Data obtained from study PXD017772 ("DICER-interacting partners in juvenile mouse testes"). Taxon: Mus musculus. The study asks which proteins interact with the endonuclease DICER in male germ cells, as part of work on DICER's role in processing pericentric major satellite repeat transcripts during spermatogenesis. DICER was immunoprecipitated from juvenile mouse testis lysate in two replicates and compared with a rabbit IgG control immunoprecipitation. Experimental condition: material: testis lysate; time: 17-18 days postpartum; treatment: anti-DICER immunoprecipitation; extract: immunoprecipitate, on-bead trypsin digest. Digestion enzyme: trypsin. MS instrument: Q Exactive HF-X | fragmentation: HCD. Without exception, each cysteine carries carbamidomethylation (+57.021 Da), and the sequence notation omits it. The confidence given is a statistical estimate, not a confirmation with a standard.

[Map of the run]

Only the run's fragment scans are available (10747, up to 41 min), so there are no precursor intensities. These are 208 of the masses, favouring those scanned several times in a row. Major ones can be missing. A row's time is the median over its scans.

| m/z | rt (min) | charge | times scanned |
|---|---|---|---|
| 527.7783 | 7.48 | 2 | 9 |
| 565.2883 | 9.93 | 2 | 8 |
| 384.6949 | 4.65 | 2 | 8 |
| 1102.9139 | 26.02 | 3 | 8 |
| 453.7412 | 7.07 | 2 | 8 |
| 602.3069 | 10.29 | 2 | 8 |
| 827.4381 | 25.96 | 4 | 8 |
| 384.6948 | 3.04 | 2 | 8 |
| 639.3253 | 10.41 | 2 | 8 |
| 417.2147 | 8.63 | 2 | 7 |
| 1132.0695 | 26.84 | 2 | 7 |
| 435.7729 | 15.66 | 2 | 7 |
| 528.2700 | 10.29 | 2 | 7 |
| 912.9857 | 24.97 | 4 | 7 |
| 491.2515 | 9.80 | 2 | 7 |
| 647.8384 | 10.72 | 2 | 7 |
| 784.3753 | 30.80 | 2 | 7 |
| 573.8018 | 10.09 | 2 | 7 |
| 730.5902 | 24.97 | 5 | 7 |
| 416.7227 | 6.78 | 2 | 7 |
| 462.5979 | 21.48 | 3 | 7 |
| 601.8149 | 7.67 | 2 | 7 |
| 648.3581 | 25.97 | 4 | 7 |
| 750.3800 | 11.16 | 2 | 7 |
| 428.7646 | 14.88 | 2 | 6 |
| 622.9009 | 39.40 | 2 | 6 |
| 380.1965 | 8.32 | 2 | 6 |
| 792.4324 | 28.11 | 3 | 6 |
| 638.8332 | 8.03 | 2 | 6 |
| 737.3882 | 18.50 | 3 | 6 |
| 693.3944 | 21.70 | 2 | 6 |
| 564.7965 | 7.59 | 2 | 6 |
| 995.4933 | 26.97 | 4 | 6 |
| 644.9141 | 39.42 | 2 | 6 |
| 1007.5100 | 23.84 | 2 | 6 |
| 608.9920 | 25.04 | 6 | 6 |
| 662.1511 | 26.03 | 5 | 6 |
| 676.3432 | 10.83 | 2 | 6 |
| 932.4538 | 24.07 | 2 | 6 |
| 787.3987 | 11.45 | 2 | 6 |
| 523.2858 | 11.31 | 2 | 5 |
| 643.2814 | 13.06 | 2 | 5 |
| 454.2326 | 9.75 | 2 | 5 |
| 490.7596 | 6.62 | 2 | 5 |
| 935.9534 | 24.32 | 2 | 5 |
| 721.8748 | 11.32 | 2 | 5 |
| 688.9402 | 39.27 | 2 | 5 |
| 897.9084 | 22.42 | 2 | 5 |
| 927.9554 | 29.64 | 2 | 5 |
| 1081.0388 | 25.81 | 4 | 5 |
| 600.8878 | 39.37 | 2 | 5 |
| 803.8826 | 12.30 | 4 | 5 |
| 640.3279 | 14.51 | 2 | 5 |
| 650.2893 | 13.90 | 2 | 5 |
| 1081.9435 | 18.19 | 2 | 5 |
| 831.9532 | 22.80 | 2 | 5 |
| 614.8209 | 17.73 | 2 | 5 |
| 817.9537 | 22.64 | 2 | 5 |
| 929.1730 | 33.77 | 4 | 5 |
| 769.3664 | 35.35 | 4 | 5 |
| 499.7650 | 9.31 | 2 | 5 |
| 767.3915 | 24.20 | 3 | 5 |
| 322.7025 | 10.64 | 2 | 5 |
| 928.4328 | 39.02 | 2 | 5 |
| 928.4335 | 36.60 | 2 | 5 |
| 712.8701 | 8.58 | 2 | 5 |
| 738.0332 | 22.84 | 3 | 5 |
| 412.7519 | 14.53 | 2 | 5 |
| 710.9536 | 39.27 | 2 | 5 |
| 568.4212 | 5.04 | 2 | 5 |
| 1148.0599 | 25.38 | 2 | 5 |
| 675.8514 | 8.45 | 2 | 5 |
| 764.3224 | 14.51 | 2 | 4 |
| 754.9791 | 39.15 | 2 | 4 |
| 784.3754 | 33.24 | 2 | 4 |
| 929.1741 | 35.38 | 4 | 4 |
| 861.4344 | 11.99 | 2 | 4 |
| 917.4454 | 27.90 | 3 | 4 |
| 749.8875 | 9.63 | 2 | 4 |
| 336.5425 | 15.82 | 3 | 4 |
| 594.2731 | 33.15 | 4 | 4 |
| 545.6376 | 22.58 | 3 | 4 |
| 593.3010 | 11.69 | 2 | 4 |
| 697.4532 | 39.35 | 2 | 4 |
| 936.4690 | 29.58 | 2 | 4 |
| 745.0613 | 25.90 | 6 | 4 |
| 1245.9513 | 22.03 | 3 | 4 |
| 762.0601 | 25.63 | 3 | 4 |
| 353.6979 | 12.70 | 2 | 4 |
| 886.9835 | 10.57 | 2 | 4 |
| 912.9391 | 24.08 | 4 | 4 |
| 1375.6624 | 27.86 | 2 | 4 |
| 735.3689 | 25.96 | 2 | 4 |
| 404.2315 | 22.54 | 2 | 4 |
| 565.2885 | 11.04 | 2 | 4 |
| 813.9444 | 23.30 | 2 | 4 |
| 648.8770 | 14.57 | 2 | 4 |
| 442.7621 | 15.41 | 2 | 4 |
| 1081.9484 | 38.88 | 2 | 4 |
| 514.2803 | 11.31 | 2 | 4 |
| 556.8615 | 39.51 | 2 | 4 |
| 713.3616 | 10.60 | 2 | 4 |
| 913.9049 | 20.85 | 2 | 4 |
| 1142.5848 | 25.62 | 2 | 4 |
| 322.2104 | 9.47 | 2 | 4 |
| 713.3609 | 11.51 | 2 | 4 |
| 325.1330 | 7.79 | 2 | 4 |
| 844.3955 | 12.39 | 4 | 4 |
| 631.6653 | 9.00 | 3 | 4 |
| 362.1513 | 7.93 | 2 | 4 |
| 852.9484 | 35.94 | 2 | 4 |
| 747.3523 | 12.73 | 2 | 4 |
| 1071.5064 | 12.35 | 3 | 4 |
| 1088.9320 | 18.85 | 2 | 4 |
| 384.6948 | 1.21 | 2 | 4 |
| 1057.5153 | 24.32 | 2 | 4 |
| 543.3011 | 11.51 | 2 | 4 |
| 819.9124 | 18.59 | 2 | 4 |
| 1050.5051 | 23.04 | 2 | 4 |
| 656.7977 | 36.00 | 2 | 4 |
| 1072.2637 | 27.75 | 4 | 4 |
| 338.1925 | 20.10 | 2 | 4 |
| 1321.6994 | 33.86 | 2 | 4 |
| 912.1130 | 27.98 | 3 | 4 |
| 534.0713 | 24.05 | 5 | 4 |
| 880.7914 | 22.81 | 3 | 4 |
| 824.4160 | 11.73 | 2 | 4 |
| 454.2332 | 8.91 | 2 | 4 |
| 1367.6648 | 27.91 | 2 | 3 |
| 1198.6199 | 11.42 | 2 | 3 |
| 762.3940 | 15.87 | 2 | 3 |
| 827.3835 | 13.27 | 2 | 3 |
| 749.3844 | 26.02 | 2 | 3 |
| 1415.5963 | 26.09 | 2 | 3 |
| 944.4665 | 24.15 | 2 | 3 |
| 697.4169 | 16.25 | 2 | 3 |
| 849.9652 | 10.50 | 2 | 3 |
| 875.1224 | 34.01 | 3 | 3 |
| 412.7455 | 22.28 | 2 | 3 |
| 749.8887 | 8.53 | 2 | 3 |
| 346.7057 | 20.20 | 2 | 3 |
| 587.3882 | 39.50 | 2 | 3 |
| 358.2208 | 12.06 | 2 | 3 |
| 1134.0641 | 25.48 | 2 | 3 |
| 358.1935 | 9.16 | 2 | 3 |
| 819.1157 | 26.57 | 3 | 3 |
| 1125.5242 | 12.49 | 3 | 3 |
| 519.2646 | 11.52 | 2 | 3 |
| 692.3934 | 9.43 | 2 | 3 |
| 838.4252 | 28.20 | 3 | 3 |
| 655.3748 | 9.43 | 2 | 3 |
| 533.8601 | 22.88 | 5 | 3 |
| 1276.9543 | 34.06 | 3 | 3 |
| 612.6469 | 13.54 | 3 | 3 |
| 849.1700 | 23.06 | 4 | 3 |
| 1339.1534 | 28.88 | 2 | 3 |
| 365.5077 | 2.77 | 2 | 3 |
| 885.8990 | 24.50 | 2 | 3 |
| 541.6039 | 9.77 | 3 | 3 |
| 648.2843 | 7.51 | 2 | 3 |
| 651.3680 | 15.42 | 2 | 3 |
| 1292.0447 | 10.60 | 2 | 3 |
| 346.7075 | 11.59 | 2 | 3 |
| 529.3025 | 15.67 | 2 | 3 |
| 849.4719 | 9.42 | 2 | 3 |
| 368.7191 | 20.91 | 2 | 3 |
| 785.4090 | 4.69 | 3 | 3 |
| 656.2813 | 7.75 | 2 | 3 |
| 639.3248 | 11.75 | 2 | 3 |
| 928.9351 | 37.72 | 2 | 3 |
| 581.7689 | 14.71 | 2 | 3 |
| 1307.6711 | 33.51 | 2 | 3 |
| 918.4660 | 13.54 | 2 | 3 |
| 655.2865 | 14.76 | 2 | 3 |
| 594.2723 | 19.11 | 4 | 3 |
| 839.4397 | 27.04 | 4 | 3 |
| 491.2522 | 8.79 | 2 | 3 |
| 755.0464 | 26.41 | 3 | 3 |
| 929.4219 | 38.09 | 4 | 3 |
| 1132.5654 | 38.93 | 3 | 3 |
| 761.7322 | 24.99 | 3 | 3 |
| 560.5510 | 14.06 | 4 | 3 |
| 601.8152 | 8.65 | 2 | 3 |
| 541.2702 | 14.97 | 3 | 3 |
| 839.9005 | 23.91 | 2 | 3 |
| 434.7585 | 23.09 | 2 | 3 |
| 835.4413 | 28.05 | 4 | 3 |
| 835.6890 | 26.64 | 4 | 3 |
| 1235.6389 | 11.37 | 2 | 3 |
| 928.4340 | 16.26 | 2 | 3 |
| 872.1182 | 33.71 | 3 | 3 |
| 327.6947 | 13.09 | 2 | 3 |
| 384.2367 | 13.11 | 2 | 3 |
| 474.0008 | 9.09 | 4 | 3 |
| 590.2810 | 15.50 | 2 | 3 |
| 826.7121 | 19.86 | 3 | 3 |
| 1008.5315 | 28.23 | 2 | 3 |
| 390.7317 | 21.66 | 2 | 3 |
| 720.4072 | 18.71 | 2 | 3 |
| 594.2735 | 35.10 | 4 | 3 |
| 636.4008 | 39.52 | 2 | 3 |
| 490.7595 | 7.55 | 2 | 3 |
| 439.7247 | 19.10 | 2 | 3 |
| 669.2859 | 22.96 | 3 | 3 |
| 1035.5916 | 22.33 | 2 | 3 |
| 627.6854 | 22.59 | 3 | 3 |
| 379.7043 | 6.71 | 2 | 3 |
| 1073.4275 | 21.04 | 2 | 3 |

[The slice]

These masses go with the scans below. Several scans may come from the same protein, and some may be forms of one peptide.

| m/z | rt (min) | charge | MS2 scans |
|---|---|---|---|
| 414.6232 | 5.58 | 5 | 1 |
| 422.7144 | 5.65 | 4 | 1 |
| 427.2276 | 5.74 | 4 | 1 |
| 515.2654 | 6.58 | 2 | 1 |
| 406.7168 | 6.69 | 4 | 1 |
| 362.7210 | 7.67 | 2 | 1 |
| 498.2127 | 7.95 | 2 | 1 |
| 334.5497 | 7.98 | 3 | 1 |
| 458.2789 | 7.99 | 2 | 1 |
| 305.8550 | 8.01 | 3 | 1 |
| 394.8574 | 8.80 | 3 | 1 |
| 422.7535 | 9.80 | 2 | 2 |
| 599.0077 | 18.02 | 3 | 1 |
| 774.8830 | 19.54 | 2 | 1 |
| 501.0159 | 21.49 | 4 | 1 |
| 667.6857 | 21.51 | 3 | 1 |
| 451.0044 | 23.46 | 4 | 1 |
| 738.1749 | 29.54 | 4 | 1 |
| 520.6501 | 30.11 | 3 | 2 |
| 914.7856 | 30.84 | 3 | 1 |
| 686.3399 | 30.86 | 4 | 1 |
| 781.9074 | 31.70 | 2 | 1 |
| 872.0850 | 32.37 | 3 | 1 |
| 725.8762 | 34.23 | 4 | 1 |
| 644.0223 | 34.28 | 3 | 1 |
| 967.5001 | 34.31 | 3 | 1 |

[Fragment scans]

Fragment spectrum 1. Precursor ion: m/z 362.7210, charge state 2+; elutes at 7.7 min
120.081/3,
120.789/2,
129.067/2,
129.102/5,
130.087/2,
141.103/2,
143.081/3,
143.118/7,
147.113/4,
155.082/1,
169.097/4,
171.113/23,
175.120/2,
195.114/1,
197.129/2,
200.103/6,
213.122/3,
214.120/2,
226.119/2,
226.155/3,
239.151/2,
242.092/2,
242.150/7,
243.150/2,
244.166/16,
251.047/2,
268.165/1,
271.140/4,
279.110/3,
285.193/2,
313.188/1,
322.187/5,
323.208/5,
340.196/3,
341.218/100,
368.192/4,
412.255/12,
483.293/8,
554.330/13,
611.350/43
Proposed peptides: {"LGAAAPPK": 0.99}
From: Brefeldin A-inhibited guanine nucleotide-exchange protein 2 (Arfgef2, A2A5R2)
Ions assigned: {"GA internal": 129.067, "y1-H2O+": 129.102, "y1-NH3+": 130.087, "AP-CO internal": 141.103, "AA internal": 143.081, "a2+": 143.118, "y1+": 147.113, "AP internal": 169.097, "b2+": 171.113, "PP internal": 195.114, "GAA internal": 200.103, "AAA internal": 214.120, "y2-H2O+": 226.155, "b3+": 242.150, "y2+": 244.166, "GAAA internal": 271.140, "a4+": 285.193, "b4+": 313.188, "y3-H2O+": 323.208, "y3+": 341.218, "y4+": 412.255, "y5+": 483.293, "y6+": 554.330, "y7+": 611.350}

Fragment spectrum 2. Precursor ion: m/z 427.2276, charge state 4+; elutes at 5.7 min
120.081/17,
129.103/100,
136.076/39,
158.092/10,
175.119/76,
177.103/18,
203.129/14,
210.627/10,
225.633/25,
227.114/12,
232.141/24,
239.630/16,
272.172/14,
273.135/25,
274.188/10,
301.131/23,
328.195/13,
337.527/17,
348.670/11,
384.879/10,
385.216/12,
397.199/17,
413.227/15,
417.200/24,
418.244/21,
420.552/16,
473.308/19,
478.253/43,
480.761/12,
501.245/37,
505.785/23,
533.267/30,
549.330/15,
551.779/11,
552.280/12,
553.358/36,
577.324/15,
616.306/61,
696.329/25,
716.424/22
Proposed peptides: {"SRPHVKPAHYDKDR": 0.99}
From: tRNA-dihydrouridine(47) synthase [NAD(P)(+)]-like (Dus3l, Q91XI1)
Ions assigned: {"immonium Y": 136.076, "y1-NH3+": 158.092, "y1+": 175.119, "b2-NH3+": 227.114, "b4++": 239.630, "HY-CO internal": 273.135, "HY internal": 301.131, "b9+++": 337.527, "y5++": 348.670, "y6++": 417.200, "y3+": 418.244, "b4+": 478.253, "y8++": 501.245, "b9++": 505.785, "y4+": 533.267, "a5+": 549.330, "b5+": 577.324, "y5+": 696.329}

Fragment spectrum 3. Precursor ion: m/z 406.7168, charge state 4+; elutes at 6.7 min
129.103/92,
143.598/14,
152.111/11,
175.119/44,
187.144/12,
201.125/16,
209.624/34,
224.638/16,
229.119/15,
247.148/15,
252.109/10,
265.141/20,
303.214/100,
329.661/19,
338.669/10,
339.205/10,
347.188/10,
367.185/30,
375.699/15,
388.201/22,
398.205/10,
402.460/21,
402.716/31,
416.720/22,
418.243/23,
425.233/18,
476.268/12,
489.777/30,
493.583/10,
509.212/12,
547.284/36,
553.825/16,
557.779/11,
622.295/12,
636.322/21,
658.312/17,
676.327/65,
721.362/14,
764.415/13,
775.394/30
Proposed peptides: {"KLNHQEVVEEDKR": 0.99}
From: Pre-mRNA-splicing factor SYF2 (Syf2, Q9D198)
Ions assigned: {"y2-NH3++": 143.598, "y2++": 152.111, "y1+": 175.119, "EV-CO internal": 201.125, "y3++": 209.624, "EV internal": 229.119, "b4++": 247.148, "NH internal": 252.109, "y4-H2O++": 265.141, "y2+": 303.214, "y5-H2O++": 329.661, "y5++": 338.669, "b3-NH3+": 339.205, "b6-NH3++": 367.185, "b6++": 375.699, "y6++": 388.201, "p-NH3++++": 402.460, "b7-NH3++": 416.720, "y3+": 418.243, "b7++": 425.233, "NHQE internal": 509.212, "y4+": 547.284, "y9-NH3++": 557.779, "y5-H2O+": 658.312, "y5+": 676.327, "y6+": 775.394}

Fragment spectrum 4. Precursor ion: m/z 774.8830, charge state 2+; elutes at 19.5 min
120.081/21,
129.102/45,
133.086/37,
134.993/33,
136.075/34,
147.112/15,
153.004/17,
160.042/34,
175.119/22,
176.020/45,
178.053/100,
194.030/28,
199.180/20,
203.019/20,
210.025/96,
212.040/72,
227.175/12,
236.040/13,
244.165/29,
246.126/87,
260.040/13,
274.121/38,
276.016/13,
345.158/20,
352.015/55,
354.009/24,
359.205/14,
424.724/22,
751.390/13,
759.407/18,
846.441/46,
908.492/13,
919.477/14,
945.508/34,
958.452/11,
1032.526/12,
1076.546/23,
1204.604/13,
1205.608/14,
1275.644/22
Proposed peptides: {"CIAQMVSSQAANIR": 0.99}
From: Brefeldin A-inhibited guanine nucleotide-exchange protein 2 (Arfgef2, A2A5R2)
Ions assigned: {"y1+": 175.119, "a2+": 246.126, "b2+": 274.121, "b3+": 345.158, "y7+": 759.407, "y8+": 846.441, "y9+": 945.508, "y10+": 1076.546, "y11+": 1204.604, "y11+ 13C": 1205.608, "y12+": 1275.644}

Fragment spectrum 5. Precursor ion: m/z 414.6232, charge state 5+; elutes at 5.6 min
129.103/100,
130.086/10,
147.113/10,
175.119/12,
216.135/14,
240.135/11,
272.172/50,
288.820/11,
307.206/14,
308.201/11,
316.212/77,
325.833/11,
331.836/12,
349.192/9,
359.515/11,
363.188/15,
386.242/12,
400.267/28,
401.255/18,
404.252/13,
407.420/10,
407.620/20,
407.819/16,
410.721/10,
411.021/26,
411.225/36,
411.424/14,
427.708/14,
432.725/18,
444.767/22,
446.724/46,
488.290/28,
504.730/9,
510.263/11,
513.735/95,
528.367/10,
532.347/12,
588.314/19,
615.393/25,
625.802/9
Proposed peptides: {"DRPTREHTTSSSVSKKPR": 0.99}
From: Spliceosome-associated protein CWC15 homolog (Cwc15, Q9JHS9)
Ions assigned: {"y1+": 175.119, "y2+": 272.172, "y5++": 308.201, "b8+++": 331.836, "y3+": 400.267, "y7++": 401.255, "p-H2O^5": 411.021, "p-NH3^5": 411.225, "p-NH3^5 13C": 411.424, "y8++": 444.767, "b7++": 446.724, "y9++": 488.290, "y4+": 528.367, "y5+": 615.393, "b11-H2O++": 625.802}

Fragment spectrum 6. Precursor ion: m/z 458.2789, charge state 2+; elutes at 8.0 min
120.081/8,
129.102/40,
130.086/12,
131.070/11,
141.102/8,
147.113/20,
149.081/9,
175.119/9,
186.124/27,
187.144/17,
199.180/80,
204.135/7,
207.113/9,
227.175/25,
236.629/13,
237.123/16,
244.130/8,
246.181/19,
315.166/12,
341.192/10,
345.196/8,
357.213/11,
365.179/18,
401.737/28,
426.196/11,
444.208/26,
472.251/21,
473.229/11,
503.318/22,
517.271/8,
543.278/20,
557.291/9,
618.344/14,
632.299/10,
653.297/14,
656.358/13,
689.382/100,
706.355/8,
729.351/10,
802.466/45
Proposed peptides: {"ILADKEVK": 0.99}
From: Brefeldin A-inhibited guanine nucleotide-exchange protein 2 (Arfgef2, A2A5R2) (or a close relative)
Ions assigned: {"y1-H2O+": 129.102, "y1-NH3+": 130.086, "y1+": 147.113, "a2+": 199.180, "b2+": 227.175, "DK internal": 244.130, "y2+": 246.181, "ADK internal": 315.166, "y6++": 345.196, "y3-H2O+": 357.213, "y7++": 401.737, "ADKE internal": 444.208, "y4+": 503.318, "y5+": 618.344, "y6+": 689.382, "y7+": 802.466}

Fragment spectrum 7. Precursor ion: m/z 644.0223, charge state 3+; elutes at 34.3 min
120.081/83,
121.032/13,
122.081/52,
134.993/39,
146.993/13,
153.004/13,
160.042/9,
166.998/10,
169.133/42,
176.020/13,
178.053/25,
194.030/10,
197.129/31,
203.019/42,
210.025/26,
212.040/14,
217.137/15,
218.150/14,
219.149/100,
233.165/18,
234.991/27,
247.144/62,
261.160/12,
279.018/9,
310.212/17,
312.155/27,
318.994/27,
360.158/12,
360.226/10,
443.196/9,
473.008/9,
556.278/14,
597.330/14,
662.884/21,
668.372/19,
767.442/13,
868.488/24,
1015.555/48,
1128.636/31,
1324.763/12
Proposed peptides: {"VFLMDPVIFTVAHLEAK": 0.99}
From: Adhesion G protein-coupled receptor L1 (Adgrl1, Q80TR1)
Ions assigned: {"immonium F": 120.081, "PV-CO internal": 169.133, "PV internal": 197.129, "y2+": 218.150, "a2+": 219.149, "FL-CO internal": 233.165, "b2+": 247.144, "FL internal": 261.160, "PVI internal": 310.212, "DPV internal": 312.155, "LMD internal": 360.158, "b3+": 360.226, "MDPV internal": 443.196, "y5+": 597.330, "y12++": 662.884, "y6+": 668.372, "y7+": 767.442, "y8+": 868.488, "y9+": 1015.555, "y10+": 1128.636, "y12+": 1324.763}

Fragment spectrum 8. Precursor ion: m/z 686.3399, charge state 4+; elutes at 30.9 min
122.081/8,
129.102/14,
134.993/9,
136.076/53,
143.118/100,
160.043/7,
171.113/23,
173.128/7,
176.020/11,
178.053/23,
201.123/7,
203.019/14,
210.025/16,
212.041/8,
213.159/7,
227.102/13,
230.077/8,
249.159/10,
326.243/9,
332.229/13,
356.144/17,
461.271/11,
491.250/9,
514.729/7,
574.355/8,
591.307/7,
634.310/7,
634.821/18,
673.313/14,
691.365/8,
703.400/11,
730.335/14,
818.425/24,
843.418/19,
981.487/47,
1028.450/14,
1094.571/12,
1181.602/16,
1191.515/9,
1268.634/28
Proposed peptides: {"GINDSKDLPEEYLSSIYDEIEGKK": 0.99}
From: Brefeldin A-inhibited guanine nucleotide-exchange protein 2 (Arfgef2, A2A5R2)
Ions assigned: {"y1-H2O+": 129.102, "immonium Y": 136.076, "a2+": 143.118, "b2+": 171.113, "LS-CO internal": 173.128, "LS internal": 201.123, "PE internal": 227.102, "ND internal": 230.077, "y3+": 332.229, "PEE internal": 356.144, "y4+": 461.271, "y8++": 491.250, "y5+": 574.355, "y10++": 591.307, "y11++": 634.821, "y12++": 691.365, "y6+": 703.400, "b7+": 730.335, "y7+": 818.425, "b8+": 843.418, "y8+": 981.487, "y9+": 1094.571, "y10+": 1181.602, "y11+": 1268.634}

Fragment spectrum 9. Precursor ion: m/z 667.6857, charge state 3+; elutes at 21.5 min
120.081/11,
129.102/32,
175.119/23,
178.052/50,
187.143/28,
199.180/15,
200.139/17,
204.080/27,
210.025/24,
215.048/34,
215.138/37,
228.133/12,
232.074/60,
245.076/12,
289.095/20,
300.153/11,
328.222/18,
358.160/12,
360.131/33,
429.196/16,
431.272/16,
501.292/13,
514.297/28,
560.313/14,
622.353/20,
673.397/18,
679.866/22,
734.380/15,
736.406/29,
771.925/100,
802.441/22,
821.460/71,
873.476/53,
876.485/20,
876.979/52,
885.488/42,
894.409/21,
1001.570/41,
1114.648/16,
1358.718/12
Proposed peptides: {"ACQVALDEIKAELEKQR": 0.99}
From: Brefeldin A-inhibited guanine nucleotide-exchange protein 2 (Arfgef2, A2A5R2)
Ions assigned: {"y1+": 175.119, "KA internal": 200.139, "a2+": 204.080, "QV internal": 228.133, "b2+": 232.074, "DE internal": 245.076, "CQ internal": 289.095, "ALD internal": 300.153, "LDE internal": 358.160, "b3+": 360.131, "ALDE internal": 429.196, "y3+": 431.272, "y8++": 501.292, "y4+": 560.313, "y10++": 622.353, "y5+": 673.397, "y11++": 679.866, "y12++": 736.406, "y13++": 771.925, "y6+": 802.441, "y14++": 821.460, "y7+": 873.476, "y15-H2O++": 876.485, "y15-NH3++": 876.979, "y15++": 885.488, "y8+": 1001.570, "y9+": 1114.648, "y11+": 1358.718}

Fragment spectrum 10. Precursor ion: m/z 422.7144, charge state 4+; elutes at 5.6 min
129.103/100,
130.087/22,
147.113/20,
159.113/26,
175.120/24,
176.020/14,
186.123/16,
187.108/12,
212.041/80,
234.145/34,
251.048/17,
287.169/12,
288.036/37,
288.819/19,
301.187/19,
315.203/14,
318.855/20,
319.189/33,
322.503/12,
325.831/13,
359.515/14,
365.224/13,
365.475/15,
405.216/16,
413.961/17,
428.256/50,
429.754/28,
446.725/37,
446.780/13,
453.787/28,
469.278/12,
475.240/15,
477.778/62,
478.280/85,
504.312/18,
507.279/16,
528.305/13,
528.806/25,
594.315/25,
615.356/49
Against scan 5, this peptide measures about 381.25 Da lighter. Shared peaks include scan 5's b7++. Moved by the same mass: that scan's y4+ to 147.113 (y1+ here), y5+ to 234.145 (y2+ here).
Proposed peptides: {"DRPTREHTTSSSVSK": 0.90}
From: Spliceosome-associated protein CWC15 homolog (Cwc15, Q9JHS9)
Ions assigned: {"y1-H2O+": 129.103, "y1-NH3+": 130.087, "y1+": 147.113, "y2+": 234.145, "y3-H2O+": 315.203, "b7++": 446.725, "y5+": 507.279, "y6+": 594.315}

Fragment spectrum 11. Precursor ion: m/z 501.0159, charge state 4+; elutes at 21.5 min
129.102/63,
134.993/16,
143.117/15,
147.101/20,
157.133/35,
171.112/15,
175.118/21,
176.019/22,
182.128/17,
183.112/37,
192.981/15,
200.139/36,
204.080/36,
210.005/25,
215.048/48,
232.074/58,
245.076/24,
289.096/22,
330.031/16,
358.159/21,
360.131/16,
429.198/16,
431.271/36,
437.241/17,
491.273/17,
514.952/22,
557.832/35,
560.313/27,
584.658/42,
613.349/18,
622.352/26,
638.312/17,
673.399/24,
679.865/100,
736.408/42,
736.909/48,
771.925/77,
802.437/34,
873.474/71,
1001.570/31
Same neutral mass as scan 9, at another charge and at about the same time. Recurring here: scan 9's y5+, y6+, y7+, y8+, y10++, y11++, y12++ and y13++.
Proposed peptides: {"ACQVALDEIKAELEKQR": 0.99}
From: Brefeldin A-inhibited guanine nucleotide-exchange protein 2 (Arfgef2, A2A5R2)
Ions assigned: {"VA-CO internal": 143.117, "VA internal": 171.112, "y1+": 175.118, "KA internal": 200.139, "a2+": 204.080, "b2+": 232.074, "DE internal": 245.076, "CQ internal": 289.096, "LDE internal": 358.159, "b3+": 360.131, "ALDE internal": 429.198, "y3+": 431.271, "y7++": 437.241, "y12+++": 491.273, "y13+++": 514.952, "y9++": 557.832, "y4+": 560.313, "y10-H2O++": 613.349, "y10++": 622.352, "y5+": 673.399, "y11++": 679.865, "y12++": 736.408, "y12++ 13C": 736.909, "y13++": 771.925, "y6+": 802.437, "y7+": 873.474, "y8+": 1001.570}

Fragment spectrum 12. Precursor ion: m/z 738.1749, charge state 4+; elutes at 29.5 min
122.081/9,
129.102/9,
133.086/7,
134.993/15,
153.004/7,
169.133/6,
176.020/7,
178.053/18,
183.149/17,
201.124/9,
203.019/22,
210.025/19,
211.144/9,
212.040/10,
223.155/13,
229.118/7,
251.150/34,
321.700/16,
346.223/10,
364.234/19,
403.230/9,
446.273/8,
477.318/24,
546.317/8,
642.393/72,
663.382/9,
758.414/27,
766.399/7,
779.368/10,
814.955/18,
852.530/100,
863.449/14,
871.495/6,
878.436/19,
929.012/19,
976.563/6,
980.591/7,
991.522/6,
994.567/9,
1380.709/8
Proposed peptides: {"HLILPEKYPPPTELLDLQPLPVSALR": 0.99}
From: U5 small nuclear ribonucleoprotein 200 kDa helicase (Snrnp200, Q6P4T2)
Ions assigned: {"LP-CO internal": 183.149, "LD-CO internal": 201.124, "LP internal": 211.144, "a2+": 223.155, "LD internal": 229.118, "b2+": 251.150, "y6++": 321.700, "b3-H2O+": 346.223, "b3+": 364.234, "y4+": 446.273, "b4+": 477.318, "b9++": 546.317, "y6+": 642.393, "b13++": 758.414, "b14++": 814.955, "y8+": 852.530, "b15++": 871.495, "b16++": 929.012, "b8-H2O+": 976.563, "y9+": 980.591, "b8+": 994.567}
Apparently also in the isolation window: LGEHNIDVLEGNEQFINAAK (3+, m/z 737.71): y4+ 403.230, y6+ 663.382, b7+ 779.368, b8+ 878.436, b9+ 991.522

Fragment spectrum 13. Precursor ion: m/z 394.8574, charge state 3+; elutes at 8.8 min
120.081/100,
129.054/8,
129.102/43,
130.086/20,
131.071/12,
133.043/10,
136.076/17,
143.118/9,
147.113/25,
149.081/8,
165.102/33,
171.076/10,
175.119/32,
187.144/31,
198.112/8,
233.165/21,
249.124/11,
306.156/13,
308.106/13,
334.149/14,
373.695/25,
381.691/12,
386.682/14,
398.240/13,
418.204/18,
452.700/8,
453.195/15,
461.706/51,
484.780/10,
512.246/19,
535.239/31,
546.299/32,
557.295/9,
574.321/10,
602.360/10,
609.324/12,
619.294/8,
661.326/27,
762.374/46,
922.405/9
Proposed peptides: {"LFCTDKNER": 0.99}
From: Protein argonaute-2 (Ago2, Q8CJG0)
Ions assigned: {"immonium F": 120.081, "immonium C(cam)": 133.043, "y1+": 175.119, "a2+": 233.165, "FC internal": 308.106, "y6++": 381.691, "y3+": 418.204, "y7-H2O++": 452.700, "y7-NH3++": 453.195, "y7++": 461.706, "y8++": 535.239, "y4+": 546.299, "y5+": 661.326, "y6+": 762.374, "y7+": 922.405}

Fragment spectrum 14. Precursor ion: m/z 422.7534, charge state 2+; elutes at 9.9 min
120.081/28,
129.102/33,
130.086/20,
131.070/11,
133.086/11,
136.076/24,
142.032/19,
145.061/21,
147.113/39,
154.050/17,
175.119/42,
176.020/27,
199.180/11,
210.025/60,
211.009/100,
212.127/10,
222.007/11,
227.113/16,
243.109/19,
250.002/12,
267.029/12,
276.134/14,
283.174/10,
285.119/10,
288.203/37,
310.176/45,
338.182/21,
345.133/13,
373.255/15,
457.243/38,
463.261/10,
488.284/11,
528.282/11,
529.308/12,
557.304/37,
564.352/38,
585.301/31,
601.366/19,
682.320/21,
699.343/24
Proposed peptides: {"SRLAELR": 0.95}
From: Dihydropyrimidinase-related protein 2 (Dpysl2, O08553)
Ions assigned: {"y1+": 175.119, "b2-NH3+": 227.113, "y2+": 288.203, "y4+": 488.284, "a5+": 529.308, "b5+": 557.304, "y5+": 601.366}
Apparently also in the isolation window: GSNGAFYK (2+, m/z 422.20): b2+ 145.061, y1+ 147.113, y2+ 310.176, y3+ 457.243, y4+ 528.282, y5+ 585.301, y6+ 699.343

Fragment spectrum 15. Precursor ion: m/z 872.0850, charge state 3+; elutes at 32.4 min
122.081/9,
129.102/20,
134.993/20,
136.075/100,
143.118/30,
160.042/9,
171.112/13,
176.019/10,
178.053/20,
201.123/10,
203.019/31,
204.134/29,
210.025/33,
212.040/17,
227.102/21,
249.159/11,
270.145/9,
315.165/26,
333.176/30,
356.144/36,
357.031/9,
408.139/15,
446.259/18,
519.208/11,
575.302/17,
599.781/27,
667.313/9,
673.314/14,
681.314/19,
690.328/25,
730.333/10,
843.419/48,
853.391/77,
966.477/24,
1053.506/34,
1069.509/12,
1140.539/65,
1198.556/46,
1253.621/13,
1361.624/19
Compared with scan 8, this peptide measures about 128.10 Da lighter. Shared peaks include scan 8's b2+, b7+ and b8+. Moved by the same mass: scan 8's y3+ to 204.134 (y2+ here), y4+ to 333.176 (y3+ here), y5+ to 446.259 (y4+ here), y6+ to 575.302 (y5+ here), y7+ to 690.328 (y6+ here).
Proposed peptides: {"GINDSKDLPEEYLSSIYDEIEGK": 0.99}
From: Brefeldin A-inhibited guanine nucleotide-exchange protein 2 (Arfgef2, A2A5R2)
Ions assigned: {"y1-H2O+": 129.102, "immonium Y": 136.075, "a2+": 143.118, "b2+": 171.112, "LS internal": 201.123, "y2+": 204.134, "PE internal": 227.102, "y3-H2O+": 315.165, "y3+": 333.176, "PEE internal": 356.144, "YDE internal": 408.139, "y4+": 446.259, "PEEY internal": 519.208, "y5+": 575.302, "b11++": 599.781, "b12++": 681.314, "y6+": 690.328, "b7+": 730.333, "b8+": 843.419, "y7+": 853.391, "y8+": 966.477, "y9+": 1053.506, "b10+": 1069.509, "y10+": 1140.539, "b11+": 1198.556, "y11+": 1253.621, "b12+": 1361.624}

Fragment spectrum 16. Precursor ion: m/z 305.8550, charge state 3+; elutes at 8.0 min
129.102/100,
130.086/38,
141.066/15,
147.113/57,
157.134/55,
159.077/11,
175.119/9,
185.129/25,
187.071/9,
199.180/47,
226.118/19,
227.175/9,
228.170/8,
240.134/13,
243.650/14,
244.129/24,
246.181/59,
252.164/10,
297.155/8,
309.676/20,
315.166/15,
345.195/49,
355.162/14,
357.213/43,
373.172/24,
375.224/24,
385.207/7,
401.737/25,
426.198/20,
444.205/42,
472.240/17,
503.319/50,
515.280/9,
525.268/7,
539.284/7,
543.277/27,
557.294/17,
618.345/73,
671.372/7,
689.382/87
Same neutral mass as scan 6, at another charge and at about the same time. Shared peaks include that scan's b2+, y1+, y2+, y4+, y5+, y6+, y6++ and y7++.
Proposed peptides: {"ILADKEVK": 0.99}
From: Brefeldin A-inhibited guanine nucleotide-exchange protein 2 (Arfgef2, A2A5R2) (or a close relative)
Ions assigned: {"y1-H2O+": 129.102, "y1-NH3+": 130.086, "y1+": 147.113, "LA-CO internal": 157.134, "AD-CO internal": 159.077, "LA internal": 185.129, "AD internal": 187.071, "a2+": 199.180, "b2+": 227.175, "y2-H2O+": 228.170, "y4-NH3++": 243.650, "DK internal": 244.129, "y2+": 246.181, "y4++": 252.164, "y5++": 309.676, "ADK internal": 315.166, "y6++": 345.195, "DKE-H2O internal": 355.162, "y3-H2O+": 357.213, "DKE internal": 373.172, "y3+": 375.224, "y7++": 401.737, "ADKE internal": 444.205, "DKEV internal": 472.240, "y4+": 503.319, "y5+": 618.345, "y6-H2O+": 671.372, "y6+": 689.382}

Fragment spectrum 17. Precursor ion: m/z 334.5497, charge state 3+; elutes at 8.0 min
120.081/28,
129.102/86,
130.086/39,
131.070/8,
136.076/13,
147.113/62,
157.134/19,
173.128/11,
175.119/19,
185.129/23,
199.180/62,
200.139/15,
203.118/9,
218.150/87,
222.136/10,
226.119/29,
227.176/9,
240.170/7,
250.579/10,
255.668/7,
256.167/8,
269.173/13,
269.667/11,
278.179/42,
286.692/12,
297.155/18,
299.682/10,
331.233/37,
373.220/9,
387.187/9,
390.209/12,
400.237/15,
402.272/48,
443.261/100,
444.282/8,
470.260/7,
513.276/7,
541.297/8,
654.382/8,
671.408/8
Proposed peptides: {"KKTELALAK": 0.99}
From: Meiosis-specific coiled-coil domain-containing protein MEIOC (Meioc, A2AG06)
Ions assigned: {"b2++": 129.102, "y1-NH3+": 130.086, "y1+": 147.113, "LA-CO internal": 157.134, "LA internal": 185.129, "y2-H2O+": 200.139, "y2+": 218.150, "b2-NH3+": 240.170, "ALA internal": 256.167, "y3+": 331.233, "y4+": 402.272, "b4-NH3+": 470.260, "b6-NH3+": 654.382, "b6+": 671.408}

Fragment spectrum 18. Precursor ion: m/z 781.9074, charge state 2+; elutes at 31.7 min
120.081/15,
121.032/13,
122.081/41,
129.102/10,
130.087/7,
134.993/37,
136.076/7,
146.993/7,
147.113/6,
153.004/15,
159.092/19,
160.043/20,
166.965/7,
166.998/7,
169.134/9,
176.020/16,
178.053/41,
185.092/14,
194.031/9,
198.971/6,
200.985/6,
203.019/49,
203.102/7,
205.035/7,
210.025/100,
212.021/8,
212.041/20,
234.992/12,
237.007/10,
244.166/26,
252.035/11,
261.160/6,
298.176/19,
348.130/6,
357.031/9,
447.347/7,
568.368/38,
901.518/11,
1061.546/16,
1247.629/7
Proposed peptides: {"TTLWCALQMTLPK": 0.99}
From: Meiosis-specific coiled-coil domain-containing protein MEIOC (Meioc, A2AG06)
Ions assigned: {"y1-H2O+": 129.102, "y1-NH3+": 130.087, "y1+": 147.113, "immonium W": 159.092, "b2-H2O+": 185.092, "b2+": 203.102, "y2+": 244.166, "b3-H2O+": 298.176, "y8+": 901.518, "y9+": 1061.546, "y10+": 1247.629}

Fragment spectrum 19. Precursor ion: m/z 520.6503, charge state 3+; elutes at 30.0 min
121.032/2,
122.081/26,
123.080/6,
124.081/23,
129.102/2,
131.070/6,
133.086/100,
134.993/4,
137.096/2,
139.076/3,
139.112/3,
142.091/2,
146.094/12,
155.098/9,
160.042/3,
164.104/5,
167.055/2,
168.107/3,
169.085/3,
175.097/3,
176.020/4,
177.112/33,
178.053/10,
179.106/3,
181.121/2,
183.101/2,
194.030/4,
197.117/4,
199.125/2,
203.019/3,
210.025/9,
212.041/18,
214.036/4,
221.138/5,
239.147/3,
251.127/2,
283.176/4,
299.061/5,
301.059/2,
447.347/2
Proposed peptides: none found

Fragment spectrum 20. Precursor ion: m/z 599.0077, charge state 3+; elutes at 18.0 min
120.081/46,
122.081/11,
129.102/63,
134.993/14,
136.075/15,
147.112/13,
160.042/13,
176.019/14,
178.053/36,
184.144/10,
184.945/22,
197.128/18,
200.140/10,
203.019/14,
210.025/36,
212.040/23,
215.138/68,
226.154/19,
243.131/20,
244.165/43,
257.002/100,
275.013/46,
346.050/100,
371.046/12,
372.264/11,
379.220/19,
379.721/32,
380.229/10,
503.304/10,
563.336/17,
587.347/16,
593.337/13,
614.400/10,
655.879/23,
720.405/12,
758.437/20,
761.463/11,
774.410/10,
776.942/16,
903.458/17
Proposed peptides: {"EIIEHGIELFNKKPK": 0.99}
From: Brefeldin A-inhibited guanine nucleotide-exchange protein 2 (Arfgef2, A2A5R2)
Ions assigned: {"immonium F": 120.081, "y1-H2O+": 129.102, "y1+": 147.112, "a2+": 215.138, "y2-H2O+": 226.154, "b2+": 243.131, "y2+": 244.165, "y3+": 372.264, "y10++": 587.347, "p-NH3+++": 593.337, "y5+": 614.400, "y11++": 655.879, "y12++": 720.405, "y6+": 761.463, "b7-H2O+": 774.410, "y13++": 776.942, "b8-H2O+": 903.458}

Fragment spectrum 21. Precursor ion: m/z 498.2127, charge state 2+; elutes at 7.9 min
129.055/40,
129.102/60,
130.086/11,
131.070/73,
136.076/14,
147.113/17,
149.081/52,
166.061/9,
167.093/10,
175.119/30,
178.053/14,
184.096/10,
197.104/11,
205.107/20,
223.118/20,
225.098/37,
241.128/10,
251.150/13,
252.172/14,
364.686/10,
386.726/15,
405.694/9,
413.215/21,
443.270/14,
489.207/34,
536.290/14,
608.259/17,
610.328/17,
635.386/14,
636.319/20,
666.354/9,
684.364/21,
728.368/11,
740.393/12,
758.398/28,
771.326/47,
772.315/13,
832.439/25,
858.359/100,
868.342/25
Proposed peptides: {"HSYCCIR": 0.98}
From: Adhesion G protein-coupled receptor L1 (Adgrl1, Q80TR1)
Ions assigned: {"immonium Y": 136.076, "y1+": 175.119, "a2+": 197.104, "b2+": 225.098, "p-H2O++": 489.207, "y4+": 608.259, "y5+": 771.326, "y6+": 858.359}

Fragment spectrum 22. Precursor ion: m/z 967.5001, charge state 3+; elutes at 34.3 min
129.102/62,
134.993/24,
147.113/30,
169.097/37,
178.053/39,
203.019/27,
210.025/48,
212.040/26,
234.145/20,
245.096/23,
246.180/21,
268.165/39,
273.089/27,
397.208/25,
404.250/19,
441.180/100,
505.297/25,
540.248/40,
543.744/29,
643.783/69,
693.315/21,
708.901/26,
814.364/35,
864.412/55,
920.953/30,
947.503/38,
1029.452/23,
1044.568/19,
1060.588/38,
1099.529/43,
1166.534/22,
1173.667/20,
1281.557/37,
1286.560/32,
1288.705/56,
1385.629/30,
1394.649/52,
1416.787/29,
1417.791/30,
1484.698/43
Proposed peptides: {"AEPSRGTDSGAQEVVKDILEDVVTSAVK": 0.98}
From: Brefeldin A-inhibited guanine nucleotide-exchange protein 2 (Arfgef2, A2A5R2)
Ions assigned: {"y1-H2O+": 129.102, "y1+": 147.113, "y2+": 246.180, "y4+": 404.250, "y5+": 505.297, "b13++": 643.783, "b14++": 693.315, "y13++": 708.901, "b8+": 814.364, "b17++": 864.412, "b18++": 920.953, "y9+": 947.503, "b11+": 1029.452, "y10+": 1060.588, "b21++": 1099.529, "y11+": 1173.667, "b13+": 1286.560, "y12+": 1288.705, "b14+": 1385.629, "y13+": 1416.787, "y13+ 13C": 1417.791, "b15+": 1484.698}

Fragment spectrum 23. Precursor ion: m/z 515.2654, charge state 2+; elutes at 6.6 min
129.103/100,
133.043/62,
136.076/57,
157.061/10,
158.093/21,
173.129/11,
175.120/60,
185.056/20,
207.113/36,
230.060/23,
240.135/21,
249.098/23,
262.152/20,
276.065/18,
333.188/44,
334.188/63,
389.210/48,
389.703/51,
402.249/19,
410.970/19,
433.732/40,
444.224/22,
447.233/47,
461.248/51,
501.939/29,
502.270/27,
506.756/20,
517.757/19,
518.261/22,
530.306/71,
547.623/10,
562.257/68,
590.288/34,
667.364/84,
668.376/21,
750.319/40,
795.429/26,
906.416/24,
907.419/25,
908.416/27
Proposed peptides: none found

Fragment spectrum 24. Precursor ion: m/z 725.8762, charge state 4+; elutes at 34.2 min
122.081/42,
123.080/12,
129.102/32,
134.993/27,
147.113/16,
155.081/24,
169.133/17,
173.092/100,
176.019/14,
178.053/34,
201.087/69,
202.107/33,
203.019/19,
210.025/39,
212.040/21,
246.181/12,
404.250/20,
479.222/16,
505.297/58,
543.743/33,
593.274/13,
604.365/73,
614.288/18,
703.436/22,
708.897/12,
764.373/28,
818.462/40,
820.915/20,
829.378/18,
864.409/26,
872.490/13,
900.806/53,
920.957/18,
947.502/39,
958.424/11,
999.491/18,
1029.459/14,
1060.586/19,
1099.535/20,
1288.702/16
The same neutral mass as scan 22, at another charge and at about the same time. Recurring here: that scan's y1+, y2+, y4+, y5+, y9+, y10+, y12+ and y13++.
Proposed peptides: {"AEPSRGTDSGAQEVVKDILEDVVTSAVK": 0.99}
From: Brefeldin A-inhibited guanine nucleotide-exchange protein 2 (Arfgef2, A2A5R2)
Ions assigned: {"y1-H2O+": 129.102, "y1+": 147.113, "a2+": 173.092, "b2+": 201.087, "y2+": 246.181, "y4+": 404.250, "y5+": 505.297, "y6+": 604.365, "PSRGTD internal": 614.288, "y7+": 703.436, "y13++": 708.897, "y8+": 818.462, "b17++": 864.409, "y16++": 872.490, "y26+++": 900.806, "b18++": 920.957, "y9+": 947.502, "b10+": 958.424, "b11+": 1029.459, "y10+": 1060.586, "b21++": 1099.535, "y12+": 1288.702}

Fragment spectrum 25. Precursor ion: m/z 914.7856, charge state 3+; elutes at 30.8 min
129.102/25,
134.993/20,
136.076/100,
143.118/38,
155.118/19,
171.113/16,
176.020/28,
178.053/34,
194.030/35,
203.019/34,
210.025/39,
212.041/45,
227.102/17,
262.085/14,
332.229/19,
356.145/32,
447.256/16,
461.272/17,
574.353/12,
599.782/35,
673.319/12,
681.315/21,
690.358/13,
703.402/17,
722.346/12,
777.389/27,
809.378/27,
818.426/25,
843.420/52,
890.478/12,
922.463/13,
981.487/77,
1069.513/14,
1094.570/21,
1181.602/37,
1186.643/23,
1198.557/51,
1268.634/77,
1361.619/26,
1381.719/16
The same neutral mass as scan 8, in a different charge state and at about the same time. The peaks in common include that scan's y4+, y5+, y6+, y7+, y8+, y9+, y10+ and y11+.
Proposed peptides: {"GINDSKDLPEEYLSSIYDEIEGKK": 0.99}
From: Brefeldin A-inhibited guanine nucleotide-exchange protein 2 (Arfgef2, A2A5R2)
Ions assigned: {"y1-H2O+": 129.102, "immonium Y": 136.076, "a2+": 143.118, "b2+": 171.113, "PE internal": 227.102, "y3+": 332.229, "PEE internal": 356.145, "y4+": 461.272, "y5+": 574.353, "b11++": 599.782, "b12++": 681.315, "y6+": 703.402, "y7+": 818.426, "b8+": 843.420, "b9-H2O+": 922.463, "y8+": 981.487, "b10+": 1069.513, "y9+": 1094.570, "y10+": 1181.602, "b11+": 1198.557, "y11+": 1268.634, "b12+": 1361.619, "y12+": 1381.719}

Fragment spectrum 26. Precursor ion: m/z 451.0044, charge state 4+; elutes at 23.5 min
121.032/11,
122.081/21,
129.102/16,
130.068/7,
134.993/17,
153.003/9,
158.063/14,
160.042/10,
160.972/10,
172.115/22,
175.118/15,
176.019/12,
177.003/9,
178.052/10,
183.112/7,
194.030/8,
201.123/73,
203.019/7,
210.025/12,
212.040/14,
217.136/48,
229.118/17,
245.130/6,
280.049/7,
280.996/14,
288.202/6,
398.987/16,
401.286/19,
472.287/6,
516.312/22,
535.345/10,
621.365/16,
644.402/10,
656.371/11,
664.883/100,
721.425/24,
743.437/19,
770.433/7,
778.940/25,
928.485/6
Proposed peptides: {"MLDISGDRGVLKDIIR": 0.99}
From: Inactive peptidyl-prolyl cis-trans isomerase FKBP6 (Fkbp6, Q91XW8)
Ions assigned: {"y1+": 175.118, "IS-H2O internal": 183.112, "IS internal": 201.123, "a2+": 217.136, "LD internal": 229.118, "b2+": 245.130, "y2+": 288.202, "y3+": 401.286, "y4+": 516.312, "y9++": 535.345, "y11++": 621.365, "y5+": 644.402, "y12-NH3++": 656.371, "y12++": 664.883, "y13++": 721.425, "y14-NH3++": 770.433, "y14++": 778.940}

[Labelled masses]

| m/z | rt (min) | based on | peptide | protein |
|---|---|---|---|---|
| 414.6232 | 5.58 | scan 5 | DRPTREHTTSSSVSKKPR | Cwc15 |
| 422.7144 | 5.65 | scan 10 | DRPTREHTTSSSVSK | Cwc15 |
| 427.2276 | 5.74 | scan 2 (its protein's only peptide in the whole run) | SRPHVKPAHYDKDR | Dus3l (rests on one peptide) |
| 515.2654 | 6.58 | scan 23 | unknown | - |
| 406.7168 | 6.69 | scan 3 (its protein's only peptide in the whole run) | KLNHQEVVEEDKR | Syf2 (rests on one peptide) |
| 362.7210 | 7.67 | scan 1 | LGAAAPPK | Arfgef2 |
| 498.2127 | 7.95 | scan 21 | HSYCCIR | Adgrl1 |
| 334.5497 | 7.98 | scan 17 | KKTELALAK | Meioc |
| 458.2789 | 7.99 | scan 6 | ILADKEVK | Arfgef2 (or a close relative) |
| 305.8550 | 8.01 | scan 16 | ILADKEVK | Arfgef2 (or a close relative) |
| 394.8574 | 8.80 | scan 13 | LFCTDKNER | Ago2 |
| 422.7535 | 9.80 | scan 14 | SRLAELR | Dpysl2 |
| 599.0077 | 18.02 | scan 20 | EIIEHGIELFNKKPK | Arfgef2 |
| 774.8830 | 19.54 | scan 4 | CIAQMVSSQAANIR | Arfgef2 |
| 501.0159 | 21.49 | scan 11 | ACQVALDEIKAELEKQR | Arfgef2 |
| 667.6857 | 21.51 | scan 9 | ACQVALDEIKAELEKQR | Arfgef2 |
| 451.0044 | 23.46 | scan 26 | MLDISGDRGVLKDIIR | Fkbp6 |
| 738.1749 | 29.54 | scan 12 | HLILPEKYPPPTELLDLQPLPVSALR | Snrnp200 |
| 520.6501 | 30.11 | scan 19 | unknown | - |
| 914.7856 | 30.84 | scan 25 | GINDSKDLPEEYLSSIYDEIEGKK | Arfgef2 |
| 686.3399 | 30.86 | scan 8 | GINDSKDLPEEYLSSIYDEIEGKK | Arfgef2 |
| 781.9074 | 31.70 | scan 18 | TTLWCALQMTLPK | Meioc |
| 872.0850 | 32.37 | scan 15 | GINDSKDLPEEYLSSIYDEIEGK | Arfgef2 |
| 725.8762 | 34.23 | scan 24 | AEPSRGTDSGAQEVVKDILEDVVTSAVK | Arfgef2 |
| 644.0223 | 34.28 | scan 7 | VFLMDPVIFTVAHLEAK | Adgrl1 |
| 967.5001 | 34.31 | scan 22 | AEPSRGTDSGAQEVVKDILEDVVTSAVK | Arfgef2 |

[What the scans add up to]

- Scans 1, 4, 6, 8, 9, 11, 15, 16, 20, 22, 24 and 25: 8 peptides of Brefeldin A-inhibited guanine nucleotide-exchange protein 2 (Arfgef2, A2A5R2). These scans cover residues 18-25, 35-59, 282-309, 652-666, 810-833 and 1213-1226 of its 1792 residues. 1 of the peptides could also come from a close relative.
- Scans 5 and 10: 2 peptides of Spliceosome-associated protein CWC15 homolog (Cwc15, Q9JHS9). These scans cover residues 77-94 of its 229 residues.
- Scans 7 and 21: 2 peptides of Adhesion G protein-coupled receptor L1 (Adgrl1, Q80TR1). These scans cover residues 773-789 and 1108-1114 of its 1466 residues.
- Scans 17 and 18: 2 peptides of Meiosis-specific coiled-coil domain-containing protein MEIOC (Meioc, A2AG06). These scans cover residues 783-791 and 910-922 of its 965 residues.